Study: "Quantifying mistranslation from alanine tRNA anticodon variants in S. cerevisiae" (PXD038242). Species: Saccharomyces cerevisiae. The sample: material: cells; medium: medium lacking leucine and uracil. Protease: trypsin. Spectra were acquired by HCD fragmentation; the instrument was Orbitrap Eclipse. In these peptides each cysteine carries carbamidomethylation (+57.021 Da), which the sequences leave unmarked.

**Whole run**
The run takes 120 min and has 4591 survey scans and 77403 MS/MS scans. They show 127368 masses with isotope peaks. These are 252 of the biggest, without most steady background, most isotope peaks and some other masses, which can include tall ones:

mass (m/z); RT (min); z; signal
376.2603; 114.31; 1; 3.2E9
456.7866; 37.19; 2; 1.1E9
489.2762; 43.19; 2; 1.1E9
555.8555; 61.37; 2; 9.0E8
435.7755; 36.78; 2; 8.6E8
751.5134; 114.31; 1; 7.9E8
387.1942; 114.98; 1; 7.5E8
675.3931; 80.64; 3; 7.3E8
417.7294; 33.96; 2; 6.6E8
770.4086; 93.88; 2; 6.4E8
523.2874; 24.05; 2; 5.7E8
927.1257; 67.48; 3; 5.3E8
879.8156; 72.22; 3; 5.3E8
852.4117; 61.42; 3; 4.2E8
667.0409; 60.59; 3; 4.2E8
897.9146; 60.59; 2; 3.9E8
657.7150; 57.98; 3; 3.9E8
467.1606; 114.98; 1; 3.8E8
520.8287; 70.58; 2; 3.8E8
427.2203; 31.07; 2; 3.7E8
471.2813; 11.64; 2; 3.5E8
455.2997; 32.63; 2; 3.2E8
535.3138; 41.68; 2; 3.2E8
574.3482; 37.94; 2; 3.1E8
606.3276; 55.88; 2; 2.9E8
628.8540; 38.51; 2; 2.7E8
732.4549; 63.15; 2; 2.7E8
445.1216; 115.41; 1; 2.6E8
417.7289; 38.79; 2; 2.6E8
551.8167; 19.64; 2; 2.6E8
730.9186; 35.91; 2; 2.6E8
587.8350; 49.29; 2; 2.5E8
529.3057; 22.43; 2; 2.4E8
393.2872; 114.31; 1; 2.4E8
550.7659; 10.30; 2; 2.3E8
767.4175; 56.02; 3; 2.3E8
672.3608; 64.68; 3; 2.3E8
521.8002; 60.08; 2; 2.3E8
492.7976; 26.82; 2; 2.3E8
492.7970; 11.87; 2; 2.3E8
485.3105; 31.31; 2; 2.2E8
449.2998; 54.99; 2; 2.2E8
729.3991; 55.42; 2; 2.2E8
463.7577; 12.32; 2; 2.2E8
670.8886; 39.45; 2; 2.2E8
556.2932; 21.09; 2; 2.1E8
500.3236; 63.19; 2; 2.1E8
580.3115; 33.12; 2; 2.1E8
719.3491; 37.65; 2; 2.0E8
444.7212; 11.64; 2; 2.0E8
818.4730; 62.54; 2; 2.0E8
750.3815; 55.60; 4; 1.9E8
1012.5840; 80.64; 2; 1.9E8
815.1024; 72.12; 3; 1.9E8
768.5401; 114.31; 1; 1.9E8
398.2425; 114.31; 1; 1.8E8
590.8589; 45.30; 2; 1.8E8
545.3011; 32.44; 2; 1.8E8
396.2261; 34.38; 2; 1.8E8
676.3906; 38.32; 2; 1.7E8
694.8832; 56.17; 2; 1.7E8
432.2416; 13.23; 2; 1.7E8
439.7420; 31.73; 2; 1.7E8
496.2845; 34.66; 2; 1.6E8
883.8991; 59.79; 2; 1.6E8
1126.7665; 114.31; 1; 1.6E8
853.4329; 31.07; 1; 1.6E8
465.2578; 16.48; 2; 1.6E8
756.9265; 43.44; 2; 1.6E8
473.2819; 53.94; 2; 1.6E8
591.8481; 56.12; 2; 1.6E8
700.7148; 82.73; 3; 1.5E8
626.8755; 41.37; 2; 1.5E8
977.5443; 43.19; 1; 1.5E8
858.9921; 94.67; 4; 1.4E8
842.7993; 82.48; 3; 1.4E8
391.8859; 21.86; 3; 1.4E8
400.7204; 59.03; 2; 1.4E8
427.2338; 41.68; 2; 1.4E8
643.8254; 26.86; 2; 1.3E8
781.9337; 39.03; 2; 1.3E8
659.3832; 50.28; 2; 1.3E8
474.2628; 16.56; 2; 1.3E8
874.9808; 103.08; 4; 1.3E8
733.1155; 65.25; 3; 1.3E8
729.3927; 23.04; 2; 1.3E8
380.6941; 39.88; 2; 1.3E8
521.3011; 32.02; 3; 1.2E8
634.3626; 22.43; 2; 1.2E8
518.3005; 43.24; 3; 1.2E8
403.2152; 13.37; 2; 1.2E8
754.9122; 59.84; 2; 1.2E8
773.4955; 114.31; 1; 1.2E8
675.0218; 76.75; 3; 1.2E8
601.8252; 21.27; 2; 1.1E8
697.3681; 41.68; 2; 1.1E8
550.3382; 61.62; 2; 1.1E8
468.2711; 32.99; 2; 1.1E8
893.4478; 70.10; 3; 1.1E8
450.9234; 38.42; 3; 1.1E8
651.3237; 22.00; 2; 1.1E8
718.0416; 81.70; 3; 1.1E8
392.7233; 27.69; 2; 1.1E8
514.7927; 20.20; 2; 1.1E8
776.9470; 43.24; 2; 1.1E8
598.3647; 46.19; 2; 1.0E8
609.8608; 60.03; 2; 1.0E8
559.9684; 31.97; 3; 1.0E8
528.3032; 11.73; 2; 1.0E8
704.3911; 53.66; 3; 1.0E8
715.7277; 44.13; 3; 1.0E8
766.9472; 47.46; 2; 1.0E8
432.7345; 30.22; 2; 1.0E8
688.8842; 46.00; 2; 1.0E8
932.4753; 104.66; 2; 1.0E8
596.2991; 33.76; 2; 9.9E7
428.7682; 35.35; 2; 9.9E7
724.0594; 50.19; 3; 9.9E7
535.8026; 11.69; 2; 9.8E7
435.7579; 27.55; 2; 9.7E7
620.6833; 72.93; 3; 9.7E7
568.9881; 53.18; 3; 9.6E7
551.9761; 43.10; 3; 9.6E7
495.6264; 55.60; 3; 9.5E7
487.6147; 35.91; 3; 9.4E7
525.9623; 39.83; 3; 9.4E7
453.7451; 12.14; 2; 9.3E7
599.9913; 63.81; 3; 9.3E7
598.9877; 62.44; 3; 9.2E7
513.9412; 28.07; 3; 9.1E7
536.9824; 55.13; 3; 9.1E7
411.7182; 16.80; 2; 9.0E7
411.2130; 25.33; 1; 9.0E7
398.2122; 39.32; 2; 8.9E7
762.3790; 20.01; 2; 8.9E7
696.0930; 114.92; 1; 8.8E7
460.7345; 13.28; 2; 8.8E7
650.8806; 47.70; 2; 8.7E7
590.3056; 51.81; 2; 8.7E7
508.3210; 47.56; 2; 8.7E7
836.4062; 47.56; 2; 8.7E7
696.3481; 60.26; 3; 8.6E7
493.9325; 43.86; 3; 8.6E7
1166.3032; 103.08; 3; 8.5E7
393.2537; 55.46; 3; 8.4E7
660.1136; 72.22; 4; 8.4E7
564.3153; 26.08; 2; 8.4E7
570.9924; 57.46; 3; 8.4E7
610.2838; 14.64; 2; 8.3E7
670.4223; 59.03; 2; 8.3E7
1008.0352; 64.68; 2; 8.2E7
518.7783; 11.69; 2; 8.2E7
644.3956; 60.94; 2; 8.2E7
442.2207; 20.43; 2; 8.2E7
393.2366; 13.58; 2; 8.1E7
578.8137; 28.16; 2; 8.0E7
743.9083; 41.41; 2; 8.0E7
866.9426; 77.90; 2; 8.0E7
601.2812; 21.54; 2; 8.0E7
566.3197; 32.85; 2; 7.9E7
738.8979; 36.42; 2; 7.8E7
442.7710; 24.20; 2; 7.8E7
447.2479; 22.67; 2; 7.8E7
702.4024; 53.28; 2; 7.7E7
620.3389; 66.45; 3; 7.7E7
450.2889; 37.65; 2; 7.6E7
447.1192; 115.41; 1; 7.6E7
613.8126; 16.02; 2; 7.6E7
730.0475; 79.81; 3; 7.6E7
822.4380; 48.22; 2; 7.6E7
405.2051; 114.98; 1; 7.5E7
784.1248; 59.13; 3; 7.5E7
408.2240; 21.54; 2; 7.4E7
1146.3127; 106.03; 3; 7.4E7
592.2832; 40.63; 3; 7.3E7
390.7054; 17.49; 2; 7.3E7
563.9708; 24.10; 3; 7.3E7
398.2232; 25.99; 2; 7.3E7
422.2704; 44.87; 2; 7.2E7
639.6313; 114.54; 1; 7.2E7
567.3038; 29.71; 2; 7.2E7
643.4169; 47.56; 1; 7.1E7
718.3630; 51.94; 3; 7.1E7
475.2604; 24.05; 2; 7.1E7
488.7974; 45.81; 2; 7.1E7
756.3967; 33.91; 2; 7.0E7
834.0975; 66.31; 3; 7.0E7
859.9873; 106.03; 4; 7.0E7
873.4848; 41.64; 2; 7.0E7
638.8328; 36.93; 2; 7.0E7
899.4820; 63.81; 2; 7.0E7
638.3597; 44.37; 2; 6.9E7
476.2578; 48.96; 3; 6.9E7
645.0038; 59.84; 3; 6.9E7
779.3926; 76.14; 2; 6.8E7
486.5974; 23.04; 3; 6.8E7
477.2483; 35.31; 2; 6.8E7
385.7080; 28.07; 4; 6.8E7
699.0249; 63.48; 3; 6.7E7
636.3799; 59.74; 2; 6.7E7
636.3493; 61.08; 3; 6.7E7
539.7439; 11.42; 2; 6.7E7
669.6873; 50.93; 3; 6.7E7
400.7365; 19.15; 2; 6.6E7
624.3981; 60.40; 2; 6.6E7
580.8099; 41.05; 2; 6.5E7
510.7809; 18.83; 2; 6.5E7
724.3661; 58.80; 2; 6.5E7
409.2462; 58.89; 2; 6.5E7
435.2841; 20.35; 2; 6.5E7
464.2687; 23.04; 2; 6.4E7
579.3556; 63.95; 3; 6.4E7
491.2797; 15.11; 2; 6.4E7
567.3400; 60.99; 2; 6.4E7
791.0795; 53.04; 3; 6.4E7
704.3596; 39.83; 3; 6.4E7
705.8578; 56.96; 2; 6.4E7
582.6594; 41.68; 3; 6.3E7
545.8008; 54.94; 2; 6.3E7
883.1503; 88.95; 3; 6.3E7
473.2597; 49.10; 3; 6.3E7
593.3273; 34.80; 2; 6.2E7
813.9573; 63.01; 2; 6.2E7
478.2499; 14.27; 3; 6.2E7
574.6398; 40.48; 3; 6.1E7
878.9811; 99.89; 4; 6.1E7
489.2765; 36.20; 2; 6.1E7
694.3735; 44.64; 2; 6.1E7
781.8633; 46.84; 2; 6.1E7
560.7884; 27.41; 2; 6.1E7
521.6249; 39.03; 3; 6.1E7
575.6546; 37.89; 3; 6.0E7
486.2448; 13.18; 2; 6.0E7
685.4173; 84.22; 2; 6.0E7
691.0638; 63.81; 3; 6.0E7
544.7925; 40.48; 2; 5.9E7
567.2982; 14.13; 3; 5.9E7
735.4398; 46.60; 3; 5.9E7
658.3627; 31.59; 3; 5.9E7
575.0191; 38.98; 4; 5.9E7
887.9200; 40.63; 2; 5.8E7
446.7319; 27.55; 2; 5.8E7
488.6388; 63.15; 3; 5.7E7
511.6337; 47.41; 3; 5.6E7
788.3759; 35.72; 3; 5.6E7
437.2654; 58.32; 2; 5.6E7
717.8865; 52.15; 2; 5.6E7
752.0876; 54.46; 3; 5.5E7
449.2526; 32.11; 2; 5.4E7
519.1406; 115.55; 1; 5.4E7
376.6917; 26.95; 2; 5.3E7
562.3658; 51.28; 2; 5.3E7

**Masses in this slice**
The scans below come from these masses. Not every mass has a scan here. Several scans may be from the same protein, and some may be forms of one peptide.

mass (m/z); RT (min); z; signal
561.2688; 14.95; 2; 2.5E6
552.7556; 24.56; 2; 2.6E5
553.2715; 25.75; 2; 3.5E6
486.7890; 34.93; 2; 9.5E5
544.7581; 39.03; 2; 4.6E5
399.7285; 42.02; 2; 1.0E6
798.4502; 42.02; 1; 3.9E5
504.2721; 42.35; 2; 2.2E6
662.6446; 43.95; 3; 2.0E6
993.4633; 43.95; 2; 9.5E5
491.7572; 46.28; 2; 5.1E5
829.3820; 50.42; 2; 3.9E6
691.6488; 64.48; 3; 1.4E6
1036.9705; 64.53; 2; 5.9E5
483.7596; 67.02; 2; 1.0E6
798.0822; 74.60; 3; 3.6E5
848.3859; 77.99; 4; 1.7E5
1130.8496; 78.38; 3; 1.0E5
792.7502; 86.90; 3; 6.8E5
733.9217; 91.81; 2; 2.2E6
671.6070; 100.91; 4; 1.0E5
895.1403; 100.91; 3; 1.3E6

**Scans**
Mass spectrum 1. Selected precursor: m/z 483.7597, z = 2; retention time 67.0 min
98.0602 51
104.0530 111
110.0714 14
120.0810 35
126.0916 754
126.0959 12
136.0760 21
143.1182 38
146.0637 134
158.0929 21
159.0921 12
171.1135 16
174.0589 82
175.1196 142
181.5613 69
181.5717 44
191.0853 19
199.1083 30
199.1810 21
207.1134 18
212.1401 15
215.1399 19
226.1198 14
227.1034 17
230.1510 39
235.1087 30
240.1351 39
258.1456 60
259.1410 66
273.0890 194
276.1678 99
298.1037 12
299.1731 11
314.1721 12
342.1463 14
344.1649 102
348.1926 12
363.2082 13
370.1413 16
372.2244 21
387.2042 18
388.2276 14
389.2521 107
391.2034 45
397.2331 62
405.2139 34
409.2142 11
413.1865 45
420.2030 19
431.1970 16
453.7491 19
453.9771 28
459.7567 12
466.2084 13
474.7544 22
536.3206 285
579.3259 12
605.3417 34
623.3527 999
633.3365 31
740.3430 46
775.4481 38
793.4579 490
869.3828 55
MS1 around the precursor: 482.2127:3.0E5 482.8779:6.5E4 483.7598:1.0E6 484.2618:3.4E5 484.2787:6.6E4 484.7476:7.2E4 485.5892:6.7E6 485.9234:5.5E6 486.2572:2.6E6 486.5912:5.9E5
Annotation: 104.0530 imm. M, 120.0810 imm. F, 126.0916 imm. K(ac)-NH3, 143.1182 imm. K(ac), 146.0637 a1, 158.0929 y1-NH3, 174.0589 b1, 175.1196 y1, 207.1134 int. SF-CO, 215.1399 int. IT, 230.1510 int. K(+42.01)S-CO, 235.1087 int. SF, 240.1351 int. K(+42.01)S-H2O, 258.1456 int. K(+42.01)S, 259.1410 y2-NH3, 276.1678 y2, 344.1649 b2, 348.1926 int. SFI, 372.2244 y3-NH3, 387.2042 int. K(+42.01)SF-H2O, 388.2276 y6-H2O^2+, 389.2521 y3, 397.2331 y6^2+, 405.2139 int. K(+42.01)SF, 413.1865 b3-H2O, 431.1970 b3, 474.7544 precursor-H2O^2+, 536.3206 y4, 605.3417 y5-H2O, 623.3527 y5, 775.4481 y6-H2O, 793.4579 y6
Best hit: (+42.01)-MK(+42.01)SFITR
Match confidence: firm
Protein: Mitochondrial import receptor subunit TOM70 (TOM70, P07213)

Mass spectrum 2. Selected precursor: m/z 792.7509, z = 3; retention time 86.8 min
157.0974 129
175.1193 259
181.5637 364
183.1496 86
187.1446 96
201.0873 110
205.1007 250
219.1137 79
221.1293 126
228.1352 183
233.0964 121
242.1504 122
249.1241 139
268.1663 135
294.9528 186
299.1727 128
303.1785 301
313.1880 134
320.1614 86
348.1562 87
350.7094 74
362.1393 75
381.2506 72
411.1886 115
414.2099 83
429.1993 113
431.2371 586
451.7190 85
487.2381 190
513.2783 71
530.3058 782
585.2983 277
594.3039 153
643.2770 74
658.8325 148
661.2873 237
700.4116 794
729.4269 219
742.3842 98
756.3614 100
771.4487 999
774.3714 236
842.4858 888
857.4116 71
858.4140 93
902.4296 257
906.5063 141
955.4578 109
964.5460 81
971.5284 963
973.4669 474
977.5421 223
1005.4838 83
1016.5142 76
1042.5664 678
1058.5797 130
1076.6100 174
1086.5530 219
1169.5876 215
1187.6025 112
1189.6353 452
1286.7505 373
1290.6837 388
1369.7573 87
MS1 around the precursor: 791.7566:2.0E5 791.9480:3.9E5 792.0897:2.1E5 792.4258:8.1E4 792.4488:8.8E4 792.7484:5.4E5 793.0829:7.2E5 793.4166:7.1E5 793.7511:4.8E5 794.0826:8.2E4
Annotation: 175.1193 y1, 201.0873 int. AE, 205.1007 a2, 219.1137 int. FA, 221.1293 int. TF-CO, 228.1352 int. VQ, 233.0964 b2, 242.1504 int. LQ, 249.1241 int. TF, 303.1785 y2, 313.1880 int. LQA, 320.1614 int. TFA, 348.1562 int. FAE, 350.7094 y5^2+, 362.1393 b3, 411.1886 int. EEK(+42.01)-H2O, 414.2099 y3-NH3, 429.1993 int. EEK(+42.01), 431.2371 y3, 451.7190 b7^2+, 487.2381 b8^2+, 513.2783 y4-NH3, 530.3058 y4, 585.2983 b10-H2O^2+, 594.3039 b10^2+, 643.2770 b5-H2O, 658.8325 b11-H2O^2+, 661.2873 b5, 700.4116 y5, 756.3614 b6-H2O, 771.4487 y6, 774.3714 b6, 842.4858 y7, 902.4296 b7, 955.4578 b8-H2O, 971.5284 y8, 973.4669 b8, 1042.5664 y9, 1086.5530 b9, 1169.5876 b10-H2O, 1187.6025 b10, 1189.6353 y10, 1290.6837 y11
Best hit: TMEEK(+42.01)LQAITFAEAAK(+42.01)VQQR
Match confidence: good
Protein: Mitochondrial import receptor subunit TOM70 (TOM70, P07213)

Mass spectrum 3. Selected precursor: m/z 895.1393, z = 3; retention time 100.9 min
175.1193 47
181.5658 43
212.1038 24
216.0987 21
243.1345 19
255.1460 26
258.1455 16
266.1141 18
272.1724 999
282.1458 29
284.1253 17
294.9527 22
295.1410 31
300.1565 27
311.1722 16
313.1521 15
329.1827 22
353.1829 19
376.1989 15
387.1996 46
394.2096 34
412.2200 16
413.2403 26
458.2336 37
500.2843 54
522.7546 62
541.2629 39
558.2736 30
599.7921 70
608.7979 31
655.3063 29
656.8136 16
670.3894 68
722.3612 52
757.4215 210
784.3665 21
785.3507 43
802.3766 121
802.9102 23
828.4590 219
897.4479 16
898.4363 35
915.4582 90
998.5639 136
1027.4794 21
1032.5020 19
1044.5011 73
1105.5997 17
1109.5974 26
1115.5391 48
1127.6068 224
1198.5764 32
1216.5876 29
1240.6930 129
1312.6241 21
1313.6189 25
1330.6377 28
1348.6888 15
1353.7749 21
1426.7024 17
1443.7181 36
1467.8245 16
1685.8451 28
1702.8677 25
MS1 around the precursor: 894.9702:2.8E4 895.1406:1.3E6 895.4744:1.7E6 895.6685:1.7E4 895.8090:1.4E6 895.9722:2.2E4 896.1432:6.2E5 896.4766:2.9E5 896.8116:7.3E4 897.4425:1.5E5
Annotation: 175.1193 y1, 212.1038 b2, 216.0987 int. TN, 243.1345 int. IE, 255.1460 y2-NH3, 258.1455 int. SK(+42.01), 272.1724 y2, 282.1458 int. EK(+42.01)-H2O, 295.1410 b3-H2O, 300.1565 int. EK(+42.01), 311.1722 int. TNL-H2O, 313.1521 b3, 329.1827 int. TNL, 387.1996 y3, 394.2096 b4-H2O, 412.2200 b4, 413.2403 int. LEK(+42.01), 500.2843 y4, 541.2629 b5, 655.3063 b6, 670.3894 y5, 757.4215 y6, 784.3665 b7-H2O, 785.3507 b7-NH3, 802.3766 b7, 828.4590 y7, 897.4479 b8-H2O, 898.4363 b8-NH3, 915.4582 b8, 998.5639 y8, 1027.4794 b9-NH3, 1044.5011 b9, 1109.5974 y9-H2O, 1115.5391 b10, 1127.6068 y9, 1198.5764 b11-H2O, 1216.5876 b11, 1240.6930 y10, 1312.6241 b12-H2O, 1313.6189 b12-H2O isotope, 1330.6377 b12, 1353.7749 y11, 1443.7181 b13, 1467.8245 y12, 1685.8451 b15
Best hit: NPTVENFIEATNLLEK(+42.01)ASK(+42.01)LDPR
Match confidence: good
Protein: Mitochondrial import receptor subunit TOM70 (TOM70, P07213)

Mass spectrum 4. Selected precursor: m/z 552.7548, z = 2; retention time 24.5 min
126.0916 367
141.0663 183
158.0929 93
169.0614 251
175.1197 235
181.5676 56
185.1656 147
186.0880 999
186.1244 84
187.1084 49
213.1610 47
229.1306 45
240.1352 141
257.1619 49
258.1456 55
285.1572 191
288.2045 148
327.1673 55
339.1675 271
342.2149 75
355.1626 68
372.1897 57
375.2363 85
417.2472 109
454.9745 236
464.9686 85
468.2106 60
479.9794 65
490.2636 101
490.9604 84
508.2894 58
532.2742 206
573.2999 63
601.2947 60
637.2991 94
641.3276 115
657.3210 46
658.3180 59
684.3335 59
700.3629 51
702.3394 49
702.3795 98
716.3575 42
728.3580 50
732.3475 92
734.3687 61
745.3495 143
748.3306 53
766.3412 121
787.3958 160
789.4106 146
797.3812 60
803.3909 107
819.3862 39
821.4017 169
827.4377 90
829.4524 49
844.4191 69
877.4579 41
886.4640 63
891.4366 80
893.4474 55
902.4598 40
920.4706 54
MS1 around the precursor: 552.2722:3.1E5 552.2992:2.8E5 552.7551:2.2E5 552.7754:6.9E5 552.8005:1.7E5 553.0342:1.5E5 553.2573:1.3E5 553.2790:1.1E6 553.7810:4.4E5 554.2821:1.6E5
Annotation: 126.0916 imm. K(ac)-NH3, 141.0663 a2, 158.0929 y1-NH3, 169.0614 b2, 175.1197 y1, 288.2045 y2, 339.1675 b3, 375.2363 y3, 468.2106 b4, 490.2636 y4, 573.2999 y5-CH4SO, 637.2991 y5, 702.3394 y6-CH4SO, 748.3306 y6-H2O, 766.3412 y6
Best hit: (-17.03)-QGK(+42.01)EM(+15.99)DSLR
Match confidence: firm
Protein: Ubiquitin-like protein SMT3 (SMT3, Q12306)

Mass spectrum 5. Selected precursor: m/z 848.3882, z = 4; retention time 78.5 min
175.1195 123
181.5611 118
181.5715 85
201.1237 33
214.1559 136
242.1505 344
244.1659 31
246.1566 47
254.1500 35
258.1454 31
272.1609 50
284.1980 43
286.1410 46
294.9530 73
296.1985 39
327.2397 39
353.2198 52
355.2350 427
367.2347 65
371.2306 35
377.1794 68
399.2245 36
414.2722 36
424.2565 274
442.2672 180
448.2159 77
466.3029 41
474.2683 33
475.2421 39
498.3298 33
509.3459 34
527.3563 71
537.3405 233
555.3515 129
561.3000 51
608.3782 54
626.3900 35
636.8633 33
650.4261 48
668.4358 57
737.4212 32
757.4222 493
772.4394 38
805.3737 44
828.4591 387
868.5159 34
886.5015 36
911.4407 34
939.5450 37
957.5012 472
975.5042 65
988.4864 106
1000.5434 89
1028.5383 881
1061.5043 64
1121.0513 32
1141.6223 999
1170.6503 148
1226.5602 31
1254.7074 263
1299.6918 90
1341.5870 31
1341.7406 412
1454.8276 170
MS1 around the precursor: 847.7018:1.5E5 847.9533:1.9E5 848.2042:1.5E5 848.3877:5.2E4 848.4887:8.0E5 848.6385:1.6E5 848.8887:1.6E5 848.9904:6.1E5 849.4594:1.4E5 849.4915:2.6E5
Annotation: -
Best hit: none found

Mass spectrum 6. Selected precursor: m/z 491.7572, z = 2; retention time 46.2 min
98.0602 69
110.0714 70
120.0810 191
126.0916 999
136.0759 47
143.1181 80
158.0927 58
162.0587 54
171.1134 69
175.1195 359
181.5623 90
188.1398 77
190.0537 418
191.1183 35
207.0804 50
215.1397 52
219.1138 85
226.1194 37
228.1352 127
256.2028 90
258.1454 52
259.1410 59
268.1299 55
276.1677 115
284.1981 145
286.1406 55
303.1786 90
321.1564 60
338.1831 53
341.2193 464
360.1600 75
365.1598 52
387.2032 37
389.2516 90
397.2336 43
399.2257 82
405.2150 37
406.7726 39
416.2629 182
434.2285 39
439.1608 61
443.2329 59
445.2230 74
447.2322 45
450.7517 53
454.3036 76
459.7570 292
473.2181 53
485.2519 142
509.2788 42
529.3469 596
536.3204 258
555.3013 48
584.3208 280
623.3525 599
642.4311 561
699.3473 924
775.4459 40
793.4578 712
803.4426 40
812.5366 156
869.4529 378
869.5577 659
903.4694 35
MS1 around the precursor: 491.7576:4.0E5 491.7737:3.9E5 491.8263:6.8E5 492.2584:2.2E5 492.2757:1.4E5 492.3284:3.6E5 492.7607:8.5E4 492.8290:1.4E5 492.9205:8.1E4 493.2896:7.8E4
Compared with scan 1, this peptide measures about 16.00 Da heavier. Recurring here: scan 1's y1, y2, y3, y4, y5, y6 and y6^2+. Moved by the same mass: that scan's b1 to 190.0537, b2 to 360.1600.
Annotation: 120.0810 imm. F, 126.0916 imm. K(ac)-NH3, 143.1181 imm. K(ac), 158.0927 y1-NH3, 162.0587 a1, 175.1195 y1, 190.0537 b1, 259.1410 y2-NH3, 276.1677 y2, 360.1600 b2, 387.2032 int. K(+42.01)SF-H2O, 389.2516 y3, 397.2336 y6^2+, 405.2150 int. K(+42.01)SF, 459.7570 precursor-CH4SO^2+, 536.3204 y4, 623.3525 y5, 775.4459 y6-H2O, 793.4578 y6
Best hit: (+42.01)-M(+15.99)K(+42.01)SFITR
Match confidence: firm
Protein: Mitochondrial import receptor subunit TOM70 (TOM70, P07213)

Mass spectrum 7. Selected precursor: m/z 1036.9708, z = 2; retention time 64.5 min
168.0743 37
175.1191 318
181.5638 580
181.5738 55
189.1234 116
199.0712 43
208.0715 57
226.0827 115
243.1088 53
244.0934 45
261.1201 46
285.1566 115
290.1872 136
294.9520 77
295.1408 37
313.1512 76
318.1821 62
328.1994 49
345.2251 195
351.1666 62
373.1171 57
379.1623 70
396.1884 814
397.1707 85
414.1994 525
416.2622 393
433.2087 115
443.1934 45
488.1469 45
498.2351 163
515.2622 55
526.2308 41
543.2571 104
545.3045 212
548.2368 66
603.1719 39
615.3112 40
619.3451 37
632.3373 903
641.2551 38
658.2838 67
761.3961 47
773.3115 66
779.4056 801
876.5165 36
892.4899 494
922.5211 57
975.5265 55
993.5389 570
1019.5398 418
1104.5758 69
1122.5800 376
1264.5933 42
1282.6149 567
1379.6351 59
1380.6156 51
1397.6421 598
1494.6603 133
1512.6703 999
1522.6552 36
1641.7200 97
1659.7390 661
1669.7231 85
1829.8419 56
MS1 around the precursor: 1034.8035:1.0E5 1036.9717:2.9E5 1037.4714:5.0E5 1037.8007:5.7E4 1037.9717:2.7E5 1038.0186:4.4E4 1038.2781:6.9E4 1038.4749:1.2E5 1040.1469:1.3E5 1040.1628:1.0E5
Annotation: 175.1191 y1, 226.0827 b2-H2O, 244.0934 b2, 285.1566 int. NK(+42.01), 290.1872 int. K(+42.01)F-CO, 318.1821 int. K(+42.01)F, 328.1994 y2-NH3, 345.2251 y2, 396.1884 b3-H2O, 397.1707 b3-NH3, 414.1994 b3, 416.2622 y3, 433.2087 int. K(+42.01)FD, 543.2571 b4-H2O, 545.3045 y4, 548.2368 int. K(+42.01)FDD, 615.3112 y5-NH3, 632.3373 y5, 658.2838 b5-H2O, 761.3961 y6-H2O, 773.3115 b6-H2O, 779.4056 y6, 892.4899 y7, 975.5265 y8-H2O, 993.5389 y8, 1104.5758 y9-H2O, 1122.5800 y9, 1264.5933 y10-H2O, 1282.6149 y10, 1379.6351 y11-H2O, 1380.6156 y11-NH3, 1397.6421 y11, 1494.6603 y12-H2O, 1512.6703 y12, 1641.7200 y13-H2O, 1659.7390 y13, 1829.8419 y14
Best hit: ENK(+42.01)FDDCETLFSEAK(+42.01)R
Match confidence: good
Protein: Mitochondrial import receptor subunit TOM70 (TOM70, P07213)

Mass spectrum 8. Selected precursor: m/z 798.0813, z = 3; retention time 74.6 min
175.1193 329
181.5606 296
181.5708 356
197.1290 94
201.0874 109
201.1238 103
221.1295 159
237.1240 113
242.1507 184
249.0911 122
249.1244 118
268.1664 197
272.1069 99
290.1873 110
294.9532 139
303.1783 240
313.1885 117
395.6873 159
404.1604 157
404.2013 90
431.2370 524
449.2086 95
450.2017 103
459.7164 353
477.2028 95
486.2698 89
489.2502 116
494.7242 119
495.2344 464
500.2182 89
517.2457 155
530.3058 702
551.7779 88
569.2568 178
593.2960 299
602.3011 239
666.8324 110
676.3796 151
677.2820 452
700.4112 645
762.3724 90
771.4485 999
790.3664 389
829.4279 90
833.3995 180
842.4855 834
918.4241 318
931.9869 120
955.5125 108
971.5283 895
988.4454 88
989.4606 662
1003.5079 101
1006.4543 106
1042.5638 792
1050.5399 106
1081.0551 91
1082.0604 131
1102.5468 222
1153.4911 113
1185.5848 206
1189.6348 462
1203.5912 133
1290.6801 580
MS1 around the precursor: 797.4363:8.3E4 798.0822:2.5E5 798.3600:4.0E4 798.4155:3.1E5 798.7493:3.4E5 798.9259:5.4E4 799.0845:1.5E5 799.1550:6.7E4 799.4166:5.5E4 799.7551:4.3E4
Compared with scan 2, the neutral mass is about 15.99 Da heavier. Recurring here: that scan's y4, y5, y6, y7, y8, y9, y10 and y11. Shifted by that mass, divided by the ion's charge: that scan's b2 to 249.0911, b5 to 677.2820, b6 to 790.3664, b7 to 918.4241, b7^2+ to 459.7164.
Annotation: 175.1193 y1, 201.0874 int. AE, 221.1295 int. TF-CO, 242.1507 int. LQ, 249.0911 b2, 249.1244 int. TF, 303.1783 y2, 313.1885 int. LQA, 395.6873 b6^2+, 431.2370 y3, 459.7164 b7^2+, 486.2698 y8^2+, 495.2344 b8^2+, 530.3058 y4, 551.7779 b9^2+, 593.2960 b10-H2O^2+, 602.3011 b10^2+, 666.8324 b11-H2O^2+, 677.2820 b5, 700.4112 y5, 762.3724 a6, 771.4485 y6, 790.3664 b6, 842.4855 y7, 918.4241 b7, 971.5283 y8, 989.4606 b8, 1042.5638 y9, 1102.5468 b9, 1185.5848 b10-H2O, 1189.6348 y10, 1203.5912 b10, 1290.6801 y11
Best hit: TM(+15.99)EEK(+42.01)LQAITFAEAAK(+42.01)VQQR
Match confidence: tentative
Protein: Mitochondrial import receptor subunit TOM70 (TOM70, P07213), if the peptide is right

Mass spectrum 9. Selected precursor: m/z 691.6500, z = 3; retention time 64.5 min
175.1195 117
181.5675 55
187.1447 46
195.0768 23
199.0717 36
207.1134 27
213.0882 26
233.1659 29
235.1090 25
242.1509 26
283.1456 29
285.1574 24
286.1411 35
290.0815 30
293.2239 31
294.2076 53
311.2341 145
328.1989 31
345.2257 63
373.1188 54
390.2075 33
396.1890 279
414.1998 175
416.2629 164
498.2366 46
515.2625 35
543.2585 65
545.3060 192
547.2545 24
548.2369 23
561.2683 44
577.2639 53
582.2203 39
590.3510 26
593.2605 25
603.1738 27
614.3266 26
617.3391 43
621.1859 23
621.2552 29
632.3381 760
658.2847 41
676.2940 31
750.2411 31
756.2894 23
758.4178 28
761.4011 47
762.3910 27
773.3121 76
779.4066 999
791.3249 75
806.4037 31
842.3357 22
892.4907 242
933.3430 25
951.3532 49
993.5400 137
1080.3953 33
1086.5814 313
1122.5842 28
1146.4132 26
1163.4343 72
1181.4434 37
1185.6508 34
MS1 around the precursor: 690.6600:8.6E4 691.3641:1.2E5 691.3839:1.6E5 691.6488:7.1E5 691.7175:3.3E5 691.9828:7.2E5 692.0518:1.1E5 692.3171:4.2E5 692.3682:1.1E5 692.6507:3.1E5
Same neutral mass as scan 7, at another charge and at about the same time. Recurring here: that scan's y2, y3, y4, y5, y6, y7, y8 and y9.
Annotation: 175.1195 y1, 207.1134 int. FS-CO, 235.1090 int. FS, 242.1509 int. AK(+42.01), 285.1574 int. NK(+42.01), 290.0815 int. CE, 328.1989 y2-NH3, 345.2257 y2, 390.2075 y6^2+, 396.1890 b3-H2O, 414.1998 b3, 416.2629 y3, 543.2585 b4-H2O, 545.3060 y4, 547.2545 int. NK(+42.01)FD, 548.2369 int. K(+42.01)FDD, 561.2683 b4, 582.2203 b9-H2O^2+, 614.3266 y5-H2O, 632.3381 y5, 658.2847 b5-H2O, 676.2940 b5, 761.4011 y6-H2O, 773.3121 b6-H2O, 779.4066 y6, 791.3249 b6, 892.4907 y7, 933.3430 b7-H2O, 951.3532 b7, 993.5400 y8, 1080.3953 b8, 1122.5842 y9, 1163.4343 b9-H2O, 1181.4434 b9
Best hit: ENK(+42.01)FDDCETLFSEAK(+42.01)R
Match confidence: good
Protein: Mitochondrial import receptor subunit TOM70 (TOM70, P07213)

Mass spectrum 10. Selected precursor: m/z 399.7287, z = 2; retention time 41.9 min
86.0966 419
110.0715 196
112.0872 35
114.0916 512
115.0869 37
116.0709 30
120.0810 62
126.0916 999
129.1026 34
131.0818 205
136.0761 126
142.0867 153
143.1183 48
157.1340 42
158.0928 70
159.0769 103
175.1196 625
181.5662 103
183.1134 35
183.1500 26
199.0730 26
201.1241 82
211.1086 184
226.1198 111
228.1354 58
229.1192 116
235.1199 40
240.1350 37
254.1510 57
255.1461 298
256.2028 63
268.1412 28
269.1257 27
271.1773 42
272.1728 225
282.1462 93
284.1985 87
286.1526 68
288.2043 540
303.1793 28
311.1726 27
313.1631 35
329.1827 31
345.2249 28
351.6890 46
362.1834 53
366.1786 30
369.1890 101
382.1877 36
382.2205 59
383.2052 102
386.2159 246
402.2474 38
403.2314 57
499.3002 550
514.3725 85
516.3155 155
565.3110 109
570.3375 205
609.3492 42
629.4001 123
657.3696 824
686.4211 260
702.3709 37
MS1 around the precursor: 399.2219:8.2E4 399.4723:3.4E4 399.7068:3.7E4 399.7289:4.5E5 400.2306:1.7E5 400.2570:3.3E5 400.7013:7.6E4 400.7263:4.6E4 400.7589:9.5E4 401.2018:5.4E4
Annotation: 86.0966 imm. L/I, 112.0872 imm. R-NH3, 114.0916 a1, 131.0818 int. SA-CO, 142.0867 b1, 158.0928 y1-NH3, 159.0769 int. SA, 175.1196 y1, 201.1241 a2, 211.1086 b2-H2O, 228.1354 int. LN, 229.1192 b2, 255.1461 y2-NH3, 272.1728 y2, 282.1462 b3-H2O, 369.1890 y3-NH3, 386.2159 y3, 499.3002 y4, 570.3375 y5, 657.3696 y6
Best hit: (+42.01)-VSALNPR
Match confidence: firm
Protein: Delta(14)-sterol reductase ERG24 (ERG24, P32462)

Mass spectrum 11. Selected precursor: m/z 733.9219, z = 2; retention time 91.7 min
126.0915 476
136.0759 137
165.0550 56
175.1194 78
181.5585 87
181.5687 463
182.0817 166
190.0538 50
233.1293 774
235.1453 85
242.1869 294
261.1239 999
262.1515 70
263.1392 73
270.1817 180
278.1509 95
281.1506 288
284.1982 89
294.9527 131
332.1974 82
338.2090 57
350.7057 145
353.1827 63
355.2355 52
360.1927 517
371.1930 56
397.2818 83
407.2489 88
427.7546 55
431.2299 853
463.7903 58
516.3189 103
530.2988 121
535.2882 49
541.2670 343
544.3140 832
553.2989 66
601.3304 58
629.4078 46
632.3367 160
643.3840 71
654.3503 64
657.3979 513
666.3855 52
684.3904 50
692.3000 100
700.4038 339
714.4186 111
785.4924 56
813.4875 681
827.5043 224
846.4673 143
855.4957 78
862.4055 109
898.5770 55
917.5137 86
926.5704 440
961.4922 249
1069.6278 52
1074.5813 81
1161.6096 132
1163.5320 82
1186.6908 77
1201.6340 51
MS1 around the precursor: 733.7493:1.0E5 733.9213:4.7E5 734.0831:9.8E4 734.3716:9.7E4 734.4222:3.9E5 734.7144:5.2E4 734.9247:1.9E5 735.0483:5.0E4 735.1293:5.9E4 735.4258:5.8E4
Annotation: 126.0915 imm. K(ac)-NH3, 136.0759 imm. Y, 182.0817 y1, 242.1869 a2, 263.1392 y2-H2O, 270.1817 b2, 281.1506 y2, 350.7057 b5^2+, 360.1927 int. VPY, 397.2818 int. K(+42.01)II, 407.2489 b6^2+, 431.2299 int. PYK(+42.01), 463.7903 b7^2+, 530.2988 b4, 541.2670 y4, 544.3140 int. PYK(+42.01)I, 643.3840 b10^2+, 654.3503 y5, 657.3979 int. PYK(+42.01)II, 700.4038 b5, 785.4924 a6, 813.4875 b6, 898.5770 a7, 926.5704 b7, 1186.6908 b9
Best hit: K(+42.01)VPYK(+42.01)IIPYVY
Match confidence: good
Protein: Delta(14)-sterol reductase ERG24 (ERG24, P32462)

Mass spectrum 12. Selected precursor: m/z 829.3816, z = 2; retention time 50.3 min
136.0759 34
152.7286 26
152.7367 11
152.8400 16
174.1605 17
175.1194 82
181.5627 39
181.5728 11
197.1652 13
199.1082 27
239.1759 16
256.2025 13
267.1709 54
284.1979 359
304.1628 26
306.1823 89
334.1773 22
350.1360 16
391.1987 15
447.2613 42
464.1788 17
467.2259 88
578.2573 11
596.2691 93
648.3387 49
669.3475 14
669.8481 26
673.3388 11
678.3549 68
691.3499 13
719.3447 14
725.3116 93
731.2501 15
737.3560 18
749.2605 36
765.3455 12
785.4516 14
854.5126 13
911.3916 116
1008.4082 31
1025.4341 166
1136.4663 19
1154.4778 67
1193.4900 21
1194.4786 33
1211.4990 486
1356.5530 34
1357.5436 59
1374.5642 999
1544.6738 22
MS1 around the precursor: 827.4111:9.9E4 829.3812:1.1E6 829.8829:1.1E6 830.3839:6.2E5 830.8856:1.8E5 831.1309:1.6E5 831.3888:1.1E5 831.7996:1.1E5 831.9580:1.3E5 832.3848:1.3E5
Annotation: 136.0759 imm. Y, 175.1194 y1, 256.2025 a2, 267.1709 b2-NH3, 284.1979 b2, 304.1628 y2, 306.1823 int. K(+42.01)Y-CO, 334.1773 int. K(+42.01)Y, 350.1360 int. YGE, 391.1987 int. K(+42.01)YG, 447.2613 b3, 464.1788 int. YGEN, 467.2259 y3, 578.2573 y4-H2O, 596.2691 y4, 725.3116 y5, 911.3916 y6, 1008.4082 y7-NH3, 1025.4341 y7, 1136.4663 y8-H2O, 1154.4778 y8, 1193.4900 y9-H2O, 1194.4786 y9-NH3, 1211.4990 y9, 1356.5530 y10-H2O, 1357.5436 y10-NH3, 1374.5642 y10, 1544.6738 y11
Best hit: LK(+42.01)YGENWEEYER
Match confidence: firm
Protein: Delta(14)-sterol reductase ERG24 (ERG24, P32462)

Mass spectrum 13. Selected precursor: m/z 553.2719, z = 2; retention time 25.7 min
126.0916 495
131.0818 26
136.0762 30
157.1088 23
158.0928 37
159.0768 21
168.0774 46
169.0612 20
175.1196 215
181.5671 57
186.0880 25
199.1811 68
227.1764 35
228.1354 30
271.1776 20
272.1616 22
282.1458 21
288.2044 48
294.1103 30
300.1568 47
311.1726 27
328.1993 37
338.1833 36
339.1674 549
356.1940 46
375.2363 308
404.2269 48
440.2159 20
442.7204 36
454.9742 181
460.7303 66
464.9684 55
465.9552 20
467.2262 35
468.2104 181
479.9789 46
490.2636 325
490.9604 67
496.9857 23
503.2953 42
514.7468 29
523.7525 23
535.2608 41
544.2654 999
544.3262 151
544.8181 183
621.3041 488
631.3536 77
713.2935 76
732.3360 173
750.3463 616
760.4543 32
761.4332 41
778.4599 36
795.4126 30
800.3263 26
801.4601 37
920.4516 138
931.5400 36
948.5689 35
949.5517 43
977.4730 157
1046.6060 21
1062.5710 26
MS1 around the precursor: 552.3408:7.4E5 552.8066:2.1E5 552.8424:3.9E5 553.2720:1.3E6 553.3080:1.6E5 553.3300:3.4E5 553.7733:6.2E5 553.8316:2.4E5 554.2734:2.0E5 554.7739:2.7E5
Against scan 4, the neutral mass is about 1.03 Da heavier. The peaks in common include scan 4's y1, y2, y3 and y4.
Annotation: 126.0916 imm. K(ac)-NH3, 157.1088 y1-H2O, 158.0928 a2, 168.0774 b2-H2O, 169.0612 b2-NH3, 175.1196 y1, 186.0880 b2, 228.1354 int. GK(+42.01), 271.1776 y2-NH3, 272.1616 int. K(+42.01)E-CO, 282.1458 int. K(+42.01)E-H2O, 288.2044 y2, 300.1568 int. K(+42.01)E, 328.1993 a3, 338.1833 b3-H2O, 339.1674 b3-NH3, 356.1940 b3, 375.2363 y3, 460.7303 y7^2+, 467.2262 b4-H2O, 468.2104 b4-NH3, 490.2636 y4, 544.2654 precursor-H2O^2+, 621.3041 y5, 713.2935 b6-H2O, 732.3360 y6-H2O, 750.3463 y6, 800.3263 b7-H2O, 920.4516 y7, 977.4730 y8
Best hit: QGK(+42.01)EMDSLR
Match confidence: firm
Protein: Ubiquitin-like protein SMT3 (SMT3, Q12306)

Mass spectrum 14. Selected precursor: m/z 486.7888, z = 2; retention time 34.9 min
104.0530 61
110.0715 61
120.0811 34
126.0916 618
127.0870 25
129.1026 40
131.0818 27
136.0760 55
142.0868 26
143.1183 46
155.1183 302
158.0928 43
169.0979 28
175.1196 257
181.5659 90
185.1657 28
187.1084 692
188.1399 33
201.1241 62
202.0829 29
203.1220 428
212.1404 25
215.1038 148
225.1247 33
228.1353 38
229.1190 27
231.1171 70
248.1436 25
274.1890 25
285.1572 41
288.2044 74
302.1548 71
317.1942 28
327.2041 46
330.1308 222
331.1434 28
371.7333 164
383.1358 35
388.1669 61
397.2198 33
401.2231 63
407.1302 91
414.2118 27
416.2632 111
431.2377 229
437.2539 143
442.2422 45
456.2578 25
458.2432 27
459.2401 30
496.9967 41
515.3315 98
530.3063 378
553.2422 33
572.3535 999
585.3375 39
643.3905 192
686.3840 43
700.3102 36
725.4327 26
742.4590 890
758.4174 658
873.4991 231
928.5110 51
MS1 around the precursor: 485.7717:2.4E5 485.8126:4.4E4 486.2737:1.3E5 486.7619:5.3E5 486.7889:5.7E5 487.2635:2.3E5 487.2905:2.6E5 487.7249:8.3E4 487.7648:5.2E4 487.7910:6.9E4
Annotation: 104.0530 imm. M, 126.0916 imm. K(ac)-NH3, 143.1183 imm. K(ac), 158.0928 y1-NH3, 175.1196 y1, 203.1220 a2, 228.1353 int. K(+42.01)G, 231.1171 b2, 285.1572 int. GVQ, 288.2044 y2, 302.1548 int. MK(+42.01), 327.2041 int. K(+42.01)GV, 371.7333 y6^2+, 401.2231 b3, 416.2632 y3, 437.2539 y7^2+, 458.2432 b4, 515.3315 y4, 572.3535 y5, 725.4327 y6-NH3, 742.4590 y6, 873.4991 y7
Best hit: VMK(+42.01)GVQLR
Match confidence: firm
Protein: Delta(14)-sterol reductase ERG24 (ERG24, P32462)
Probably mixed in: DVDLVNAAR (2+, m/z 486.76): 215.1038 b2, 317.1942 y3, 330.1308 b3, 431.2377 y4, 530.3063 y5, 643.3905 y6, 758.4174 y7

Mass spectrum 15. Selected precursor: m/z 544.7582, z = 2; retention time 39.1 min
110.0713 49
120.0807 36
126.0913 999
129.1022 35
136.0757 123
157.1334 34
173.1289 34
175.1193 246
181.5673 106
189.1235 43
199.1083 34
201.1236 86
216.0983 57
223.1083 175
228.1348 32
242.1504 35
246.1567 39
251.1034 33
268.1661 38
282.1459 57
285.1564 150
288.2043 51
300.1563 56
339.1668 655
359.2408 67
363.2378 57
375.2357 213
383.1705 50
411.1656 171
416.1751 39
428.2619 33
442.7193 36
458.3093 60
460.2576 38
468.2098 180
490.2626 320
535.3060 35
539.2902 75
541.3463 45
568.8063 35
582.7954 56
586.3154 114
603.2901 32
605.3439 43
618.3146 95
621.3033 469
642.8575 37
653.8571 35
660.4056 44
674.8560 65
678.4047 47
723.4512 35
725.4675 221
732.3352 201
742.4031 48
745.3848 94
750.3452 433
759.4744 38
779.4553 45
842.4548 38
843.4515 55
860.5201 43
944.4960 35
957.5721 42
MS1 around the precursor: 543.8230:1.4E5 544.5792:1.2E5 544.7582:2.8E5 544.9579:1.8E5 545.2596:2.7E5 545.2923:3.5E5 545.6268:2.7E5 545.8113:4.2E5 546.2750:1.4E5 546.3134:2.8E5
Compared with scan 4, this peptide measures about 15.99 Da lighter. Shared peaks include that scan's b3, b4, y1, y2, y3 and y4. Shifted by that mass: scan 4's y5 to 621.3033, y6 to 750.3452.
Annotation: 126.0913 imm. K(ac)-NH3, 175.1193 y1, 288.2043 y2, 339.1668 b3, 375.2357 y3, 468.2098 b4, 490.2626 y4, 603.2901 y5-H2O, 621.3033 y5, 732.3352 y6-H2O, 750.3452 y6
Best hit: (-17.03)-QGK(+42.01)EMDSLR
Match confidence: firm
Protein: Ubiquitin-like protein SMT3 (SMT3, Q12306)

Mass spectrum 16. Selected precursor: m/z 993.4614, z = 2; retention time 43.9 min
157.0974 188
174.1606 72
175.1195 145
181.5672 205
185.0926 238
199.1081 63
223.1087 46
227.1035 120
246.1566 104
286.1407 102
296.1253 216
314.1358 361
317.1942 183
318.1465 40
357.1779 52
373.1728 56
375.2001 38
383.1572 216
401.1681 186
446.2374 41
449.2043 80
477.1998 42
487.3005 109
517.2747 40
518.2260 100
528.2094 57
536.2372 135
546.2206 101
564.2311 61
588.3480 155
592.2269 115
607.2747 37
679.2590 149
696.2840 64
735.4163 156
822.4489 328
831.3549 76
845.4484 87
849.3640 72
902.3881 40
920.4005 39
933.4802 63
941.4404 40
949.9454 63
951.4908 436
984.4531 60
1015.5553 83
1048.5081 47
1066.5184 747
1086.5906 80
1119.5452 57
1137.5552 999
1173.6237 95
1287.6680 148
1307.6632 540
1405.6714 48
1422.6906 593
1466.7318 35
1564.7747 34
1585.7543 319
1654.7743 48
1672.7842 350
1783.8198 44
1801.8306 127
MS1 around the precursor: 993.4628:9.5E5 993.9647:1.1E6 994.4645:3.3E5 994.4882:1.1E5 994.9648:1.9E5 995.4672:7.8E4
Annotation: 157.0974 a2, 175.1195 y1, 185.0926 b2, 199.1081 int. PE-CO, 227.1035 int. PE, 246.1566 y2, 286.1407 a3, 296.1253 b3-H2O, 314.1358 b3, 317.1942 y3, 357.1779 int. DK(+42.01)A, 373.1728 a4, 383.1572 b4-H2O, 401.1681 b4, 449.2043 int. YDK(+42.01), 477.1998 int. PESY, 487.3005 y4, 536.2372 a5, 546.2206 b5-H2O, 564.2311 b5, 588.3480 y5, 592.2269 int. PESYD, 679.2590 b6, 735.4163 y6, 822.4489 y7, 831.3549 b7-H2O, 849.3640 b7, 902.3881 b8-H2O, 920.4005 b8, 933.4802 y8-H2O, 941.4404 y16-NH3^2+, 949.9454 y16^2+, 951.4908 y8, 984.4531 precursor-H2O^2+, 1048.5081 y9-H2O, 1066.5184 y9, 1119.5452 y10-H2O, 1137.5552 y10, 1307.6632 y11, 1405.6714 y12-NH3, 1422.6906 y12, 1585.7543 y13, 1654.7743 y14-H2O, 1672.7842 y14, 1783.8198 y15-H2O, 1801.8306 y15
Best hit: SPESYDK(+42.01)ADESFTK(+42.01)AAR
Match confidence: good
Protein: Mitochondrial import receptor subunit TOM70 (TOM70, P07213)

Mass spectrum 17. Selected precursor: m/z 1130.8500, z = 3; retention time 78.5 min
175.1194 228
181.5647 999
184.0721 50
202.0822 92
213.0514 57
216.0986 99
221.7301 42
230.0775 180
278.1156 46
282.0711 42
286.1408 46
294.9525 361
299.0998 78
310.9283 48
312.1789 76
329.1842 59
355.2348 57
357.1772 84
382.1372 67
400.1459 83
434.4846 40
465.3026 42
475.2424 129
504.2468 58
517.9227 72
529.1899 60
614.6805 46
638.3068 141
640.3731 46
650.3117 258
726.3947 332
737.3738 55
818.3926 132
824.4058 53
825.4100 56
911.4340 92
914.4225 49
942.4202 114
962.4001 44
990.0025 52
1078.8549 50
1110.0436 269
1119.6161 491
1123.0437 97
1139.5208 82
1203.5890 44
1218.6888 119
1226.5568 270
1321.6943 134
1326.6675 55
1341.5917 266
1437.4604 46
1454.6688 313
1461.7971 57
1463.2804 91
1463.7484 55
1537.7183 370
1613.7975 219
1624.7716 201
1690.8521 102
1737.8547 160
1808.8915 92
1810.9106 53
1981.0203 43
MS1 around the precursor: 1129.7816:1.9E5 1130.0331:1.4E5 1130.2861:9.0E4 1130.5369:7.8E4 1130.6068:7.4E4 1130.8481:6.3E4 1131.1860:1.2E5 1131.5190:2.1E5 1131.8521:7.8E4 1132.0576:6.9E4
Annotation: 175.1194 y1, 202.0822 a2, 213.0514 b2-NH3, 230.0775 b2, 299.0998 b3-H2O, 312.1789 y2, 355.2348 int. K(+42.01)AL, 357.1772 int. DK(+42.01)A, 400.1459 b4-H2O, 475.2424 y3, 504.2468 int. FDK(+42.01)A, 529.1899 b5-H2O, 638.3068 y4, 737.3738 y5, 824.4058 y6, 825.4100 y6 isotope, 911.4340 y7, 990.0025 y16^2+, 1139.5208 y9, 1226.5568 y10, 1341.5917 y11, 1454.6688 y12, 1537.7183 y24^2+, 1624.7716 y13, 1737.8547 y14, 1808.8915 y15
Best hit: NDSTEYYNYFDK(+42.01)ALK(+42.01)LDSNNSSVYYHR
Match confidence: good
Protein: Mitochondrial import receptor subunit TOM70 (TOM70, P07213)

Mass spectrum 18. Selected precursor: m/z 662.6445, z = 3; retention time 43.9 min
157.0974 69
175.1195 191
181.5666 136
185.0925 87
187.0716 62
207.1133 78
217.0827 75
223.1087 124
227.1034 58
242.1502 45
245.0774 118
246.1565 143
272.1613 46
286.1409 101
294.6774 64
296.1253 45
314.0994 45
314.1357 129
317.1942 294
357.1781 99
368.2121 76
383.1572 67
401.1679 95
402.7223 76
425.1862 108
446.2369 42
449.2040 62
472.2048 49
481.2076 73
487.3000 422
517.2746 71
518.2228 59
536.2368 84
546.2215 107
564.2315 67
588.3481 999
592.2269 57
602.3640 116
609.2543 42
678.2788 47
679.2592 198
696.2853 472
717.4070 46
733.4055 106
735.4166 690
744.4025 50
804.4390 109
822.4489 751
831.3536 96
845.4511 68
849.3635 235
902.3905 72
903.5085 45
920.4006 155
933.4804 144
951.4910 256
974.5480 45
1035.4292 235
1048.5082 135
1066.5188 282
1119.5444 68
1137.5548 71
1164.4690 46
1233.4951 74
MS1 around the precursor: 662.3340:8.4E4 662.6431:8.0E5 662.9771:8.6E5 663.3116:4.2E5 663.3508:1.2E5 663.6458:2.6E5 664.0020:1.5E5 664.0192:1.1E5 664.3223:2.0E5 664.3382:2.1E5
Same neutral mass as scan 16, at another charge and at about the same time. Shared peaks include scan 16's y3, y4, y5, y6, y7, y8, y9 and y10.
Annotation: 157.0974 a2, 175.1195 y1, 185.0925 b2, 187.0716 int. AD, 217.0827 int. ES, 227.1034 int. PE, 242.1502 int. K(+42.01)A, 245.0774 int. DE, 246.1565 y2, 272.1613 int. TK(+42.01), 286.1409 a3, 294.6774 y5^2+, 296.1253 b3-H2O, 314.1357 b3, 317.1942 y3, 357.1781 int. DK(+42.01)A, 368.2121 y6^2+, 383.1572 b4-H2O, 401.1679 b4, 402.7223 y7-H2O^2+, 425.1862 b7^2+, 449.2040 int. YDK(+42.01), 472.2048 int. DK(+42.01)AD, 487.3000 y4, 518.2228 b9^2+, 536.2368 a5, 546.2215 b5-H2O, 564.2315 b5, 588.3481 y5, 592.2269 int. PESYD, 679.2592 b6, 717.4070 y6-H2O, 735.4166 y6, 804.4390 y7-H2O, 822.4489 y7, 831.3536 b7-H2O, 849.3635 b7, 902.3905 b8-H2O, 920.4006 b8, 933.4804 y8-H2O, 951.4910 y8, 1035.4292 b9, 1048.5082 y9-H2O, 1066.5188 y9, 1119.5444 y10-H2O, 1137.5548 y10, 1164.4690 b10, 1233.4951 b11-H2O
Best hit: SPESYDK(+42.01)ADESFTK(+42.01)AAR
Match confidence: good
Protein: Mitochondrial import receptor subunit TOM70 (TOM70, P07213)

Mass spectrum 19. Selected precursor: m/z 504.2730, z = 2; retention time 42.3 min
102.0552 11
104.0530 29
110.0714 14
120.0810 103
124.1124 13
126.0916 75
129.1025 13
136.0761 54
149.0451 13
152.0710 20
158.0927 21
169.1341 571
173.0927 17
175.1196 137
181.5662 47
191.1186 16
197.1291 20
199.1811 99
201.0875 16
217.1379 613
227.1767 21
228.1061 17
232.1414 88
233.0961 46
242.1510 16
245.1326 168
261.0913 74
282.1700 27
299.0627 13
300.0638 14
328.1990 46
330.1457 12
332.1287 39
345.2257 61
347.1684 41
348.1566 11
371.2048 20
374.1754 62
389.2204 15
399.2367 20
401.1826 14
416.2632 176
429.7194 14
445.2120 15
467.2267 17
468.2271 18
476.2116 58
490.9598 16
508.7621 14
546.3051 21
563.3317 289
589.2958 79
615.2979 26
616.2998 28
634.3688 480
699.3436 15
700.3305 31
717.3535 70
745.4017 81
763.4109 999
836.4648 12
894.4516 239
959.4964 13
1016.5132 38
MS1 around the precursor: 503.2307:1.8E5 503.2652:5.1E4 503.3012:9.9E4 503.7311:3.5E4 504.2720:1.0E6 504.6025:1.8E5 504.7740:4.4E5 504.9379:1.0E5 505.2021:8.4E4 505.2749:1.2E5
Annotation: 102.0552 imm. E, 104.0530 imm. M, 120.0810 imm. F, 126.0916 imm. K(ac)-NH3, 158.0927 y1-NH3, 173.0927 int. EA-CO, 175.1196 y1, 201.0875 int. EA, 217.1379 a2, 233.0961 int. ME-CO, 242.1510 int. AK(+42.01), 245.1326 b2, 261.0913 int. ME, 282.1700 y4^2+, 328.1990 y2-NH3, 330.1457 int. EAF-H2O, 332.1287 int. MEA, 345.2257 y2, 348.1566 int. EAF, 374.1754 b3, 389.2204 int. FAK(+42.01), 399.2367 y3-NH3, 416.2632 y3, 445.2120 b4, 546.3051 y4-NH3, 563.3317 y4, 634.3688 y5, 745.4017 y6-H2O, 763.4109 y6, 894.4516 y7
Best hit: LMEAFAK(+42.01)R
Match confidence: firm
Protein: Ubiquitin-like protein SMT3 (SMT3, Q12306)

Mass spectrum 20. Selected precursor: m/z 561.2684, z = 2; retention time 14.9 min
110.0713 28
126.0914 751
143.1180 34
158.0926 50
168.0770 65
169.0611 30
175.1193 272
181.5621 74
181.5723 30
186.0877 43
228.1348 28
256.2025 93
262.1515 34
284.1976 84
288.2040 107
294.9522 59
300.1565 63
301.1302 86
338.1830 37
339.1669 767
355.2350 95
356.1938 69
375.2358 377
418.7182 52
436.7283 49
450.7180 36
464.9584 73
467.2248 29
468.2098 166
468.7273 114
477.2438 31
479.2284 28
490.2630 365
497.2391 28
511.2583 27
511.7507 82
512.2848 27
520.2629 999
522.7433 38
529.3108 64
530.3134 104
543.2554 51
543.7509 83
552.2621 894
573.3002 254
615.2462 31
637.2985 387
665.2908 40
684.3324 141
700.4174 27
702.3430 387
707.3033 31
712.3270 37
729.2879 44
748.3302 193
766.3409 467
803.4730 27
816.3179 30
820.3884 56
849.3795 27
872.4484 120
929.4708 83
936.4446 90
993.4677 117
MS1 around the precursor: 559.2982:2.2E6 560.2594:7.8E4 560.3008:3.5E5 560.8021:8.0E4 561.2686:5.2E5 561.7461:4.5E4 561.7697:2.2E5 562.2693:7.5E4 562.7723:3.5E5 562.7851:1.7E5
Compared with scan 13, this peptide measures about 15.99 Da heavier. The peaks in common include that scan's b2, b3, y1, y2, y3 and y4. Moved by the same mass, divided by the ion's charge: scan 13's y5 to 637.2985, y6 to 766.3409, y7 to 936.4446, y7^2+ to 468.7273, y8 to 993.4677.
Annotation: 126.0914 imm. K(ac)-NH3, 143.1180 imm. K(ac), 158.0926 a2, 168.0770 b2-H2O, 169.0611 b2-NH3, 175.1193 y1, 186.0877 b2, 228.1348 int. GK(+42.01), 288.2040 y2, 300.1565 int. K(+42.01)E, 338.1830 b3-H2O, 339.1669 b3-NH3, 356.1938 b3, 375.2358 y3, 436.7283 y7-CH4SO^2+, 467.2248 b4-H2O, 468.2098 b4-NH3, 468.7273 y7^2+, 490.2630 y4, 497.2391 y8^2+, 552.2621 precursor-H2O^2+, 573.3002 y5-CH4SO, 615.2462 b5-NH3, 637.2985 y5, 702.3430 y6-CH4SO, 729.2879 b6-H2O, 748.3302 y6-H2O, 766.3409 y6, 816.3179 b7-H2O, 872.4484 y7-CH4SO, 929.4708 y8-CH4SO, 936.4446 y7, 993.4677 y8
Best hit: QGK(+42.01)EM(+15.99)DSLR
Match confidence: firm
Protein: Ubiquitin-like protein SMT3 (SMT3, Q12306)

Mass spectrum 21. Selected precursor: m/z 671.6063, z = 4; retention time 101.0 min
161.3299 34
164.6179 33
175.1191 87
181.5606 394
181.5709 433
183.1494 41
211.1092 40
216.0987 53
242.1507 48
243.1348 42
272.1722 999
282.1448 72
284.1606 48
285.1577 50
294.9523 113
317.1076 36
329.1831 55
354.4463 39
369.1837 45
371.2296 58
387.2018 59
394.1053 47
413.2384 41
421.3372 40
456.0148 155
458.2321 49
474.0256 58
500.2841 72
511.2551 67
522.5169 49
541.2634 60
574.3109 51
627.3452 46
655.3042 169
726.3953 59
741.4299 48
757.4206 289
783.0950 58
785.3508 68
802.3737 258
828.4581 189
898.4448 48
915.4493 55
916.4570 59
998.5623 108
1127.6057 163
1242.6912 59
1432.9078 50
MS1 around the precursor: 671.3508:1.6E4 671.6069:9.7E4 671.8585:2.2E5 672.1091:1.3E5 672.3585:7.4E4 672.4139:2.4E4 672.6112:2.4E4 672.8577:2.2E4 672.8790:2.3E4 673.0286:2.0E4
The same neutral mass as scan 3, in a different charge state and at about the same time. Recurring here: scan 3's y1, y2, y3, y4, y6, y7, y8 and y9.
Annotation: 175.1191 y1, 216.0987 int. TN, 242.1507 int. K(+42.01)A, 243.1348 int. IE, 272.1722 y2, 285.1577 a3, 329.1831 int. TNL, 371.2296 int. SK(+42.01)L, 387.2018 y3, 413.2384 int. LEK(+42.01), 500.2841 y4, 541.2634 b5, 655.3042 b6, 757.4206 y6, 785.3508 b7-NH3, 802.3737 b7, 828.4581 y7, 915.4493 b8, 916.4570 b8 isotope, 998.5623 y8, 1127.6057 y9
Best hit: NPTVENFIEATNLLEK(+42.01)ASK(+42.01)LDPR
Match confidence: good
Protein: Mitochondrial import receptor subunit TOM70 (TOM70, P07213)

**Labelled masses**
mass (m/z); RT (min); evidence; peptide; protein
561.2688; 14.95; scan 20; QGK(+42.01)EM(+15.99)DSLR; SMT3
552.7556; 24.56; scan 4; (-17.03)-QGK(+42.01)EM(+15.99)DSLR; SMT3
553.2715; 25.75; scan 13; QGK(+42.01)EMDSLR; SMT3
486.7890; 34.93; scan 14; VMK(+42.01)GVQLR; ERG24
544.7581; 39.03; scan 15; (-17.03)-QGK(+42.01)EMDSLR; SMT3
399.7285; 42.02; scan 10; (+42.01)-VSALNPR; ERG24
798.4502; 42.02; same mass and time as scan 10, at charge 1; (+42.01)-VSALNPR; ERG24
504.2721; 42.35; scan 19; LMEAFAK(+42.01)R; SMT3
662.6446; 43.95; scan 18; SPESYDK(+42.01)ADESFTK(+42.01)AAR; TOM70
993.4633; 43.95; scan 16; SPESYDK(+42.01)ADESFTK(+42.01)AAR; TOM70
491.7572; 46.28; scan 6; (+42.01)-M(+15.99)K(+42.01)SFITR; TOM70
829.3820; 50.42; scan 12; LK(+42.01)YGENWEEYER; ERG24
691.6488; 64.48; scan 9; ENK(+42.01)FDDCETLFSEAK(+42.01)R; TOM70
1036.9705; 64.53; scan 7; ENK(+42.01)FDDCETLFSEAK(+42.01)R; TOM70
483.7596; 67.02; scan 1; (+42.01)-MK(+42.01)SFITR; TOM70
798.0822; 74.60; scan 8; TM(+15.99)EEK(+42.01)LQAITFAEAAK(+42.01)VQQR (uncertain); TOM70, if the peptide is right
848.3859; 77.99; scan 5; not assigned; -
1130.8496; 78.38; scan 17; NDSTEYYNYFDK(+42.01)ALK(+42.01)LDSNNSSVYYHR; TOM70
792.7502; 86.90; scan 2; TMEEK(+42.01)LQAITFAEAAK(+42.01)VQQR; TOM70
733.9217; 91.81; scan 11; K(+42.01)VPYK(+42.01)IIPYVY; ERG24
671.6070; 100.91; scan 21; NPTVENFIEATNLLEK(+42.01)ASK(+42.01)LDPR; TOM70
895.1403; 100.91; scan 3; NPTVENFIEATNLLEK(+42.01)ASK(+42.01)LDPR; TOM70

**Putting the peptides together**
- Scans 1, 2, 3, 6, 7, 9, 16, 17, 18 and 21: 6 peptides of Mitochondrial import receptor subunit TOM70 (TOM70, P07213). These scans cover residues 1-7, 294-310, 377-403, 444-459, 518-540 and 574-593 of its 617 residues. Scan 8 may belong here too.
- Scans 4, 13, 15, 19 and 20: 2 peptides of Ubiquitin-like protein SMT3 (SMT3, Q12306). These scans cover residues 48-64 of its 101 residues.
- Scans 10, 11, 12 and 14: 4 peptides of Delta(14)-sterol reductase ERG24 (ERG24, P32462). These scans cover residues 2-8, 94-101 and 416-438 of its 438 residues.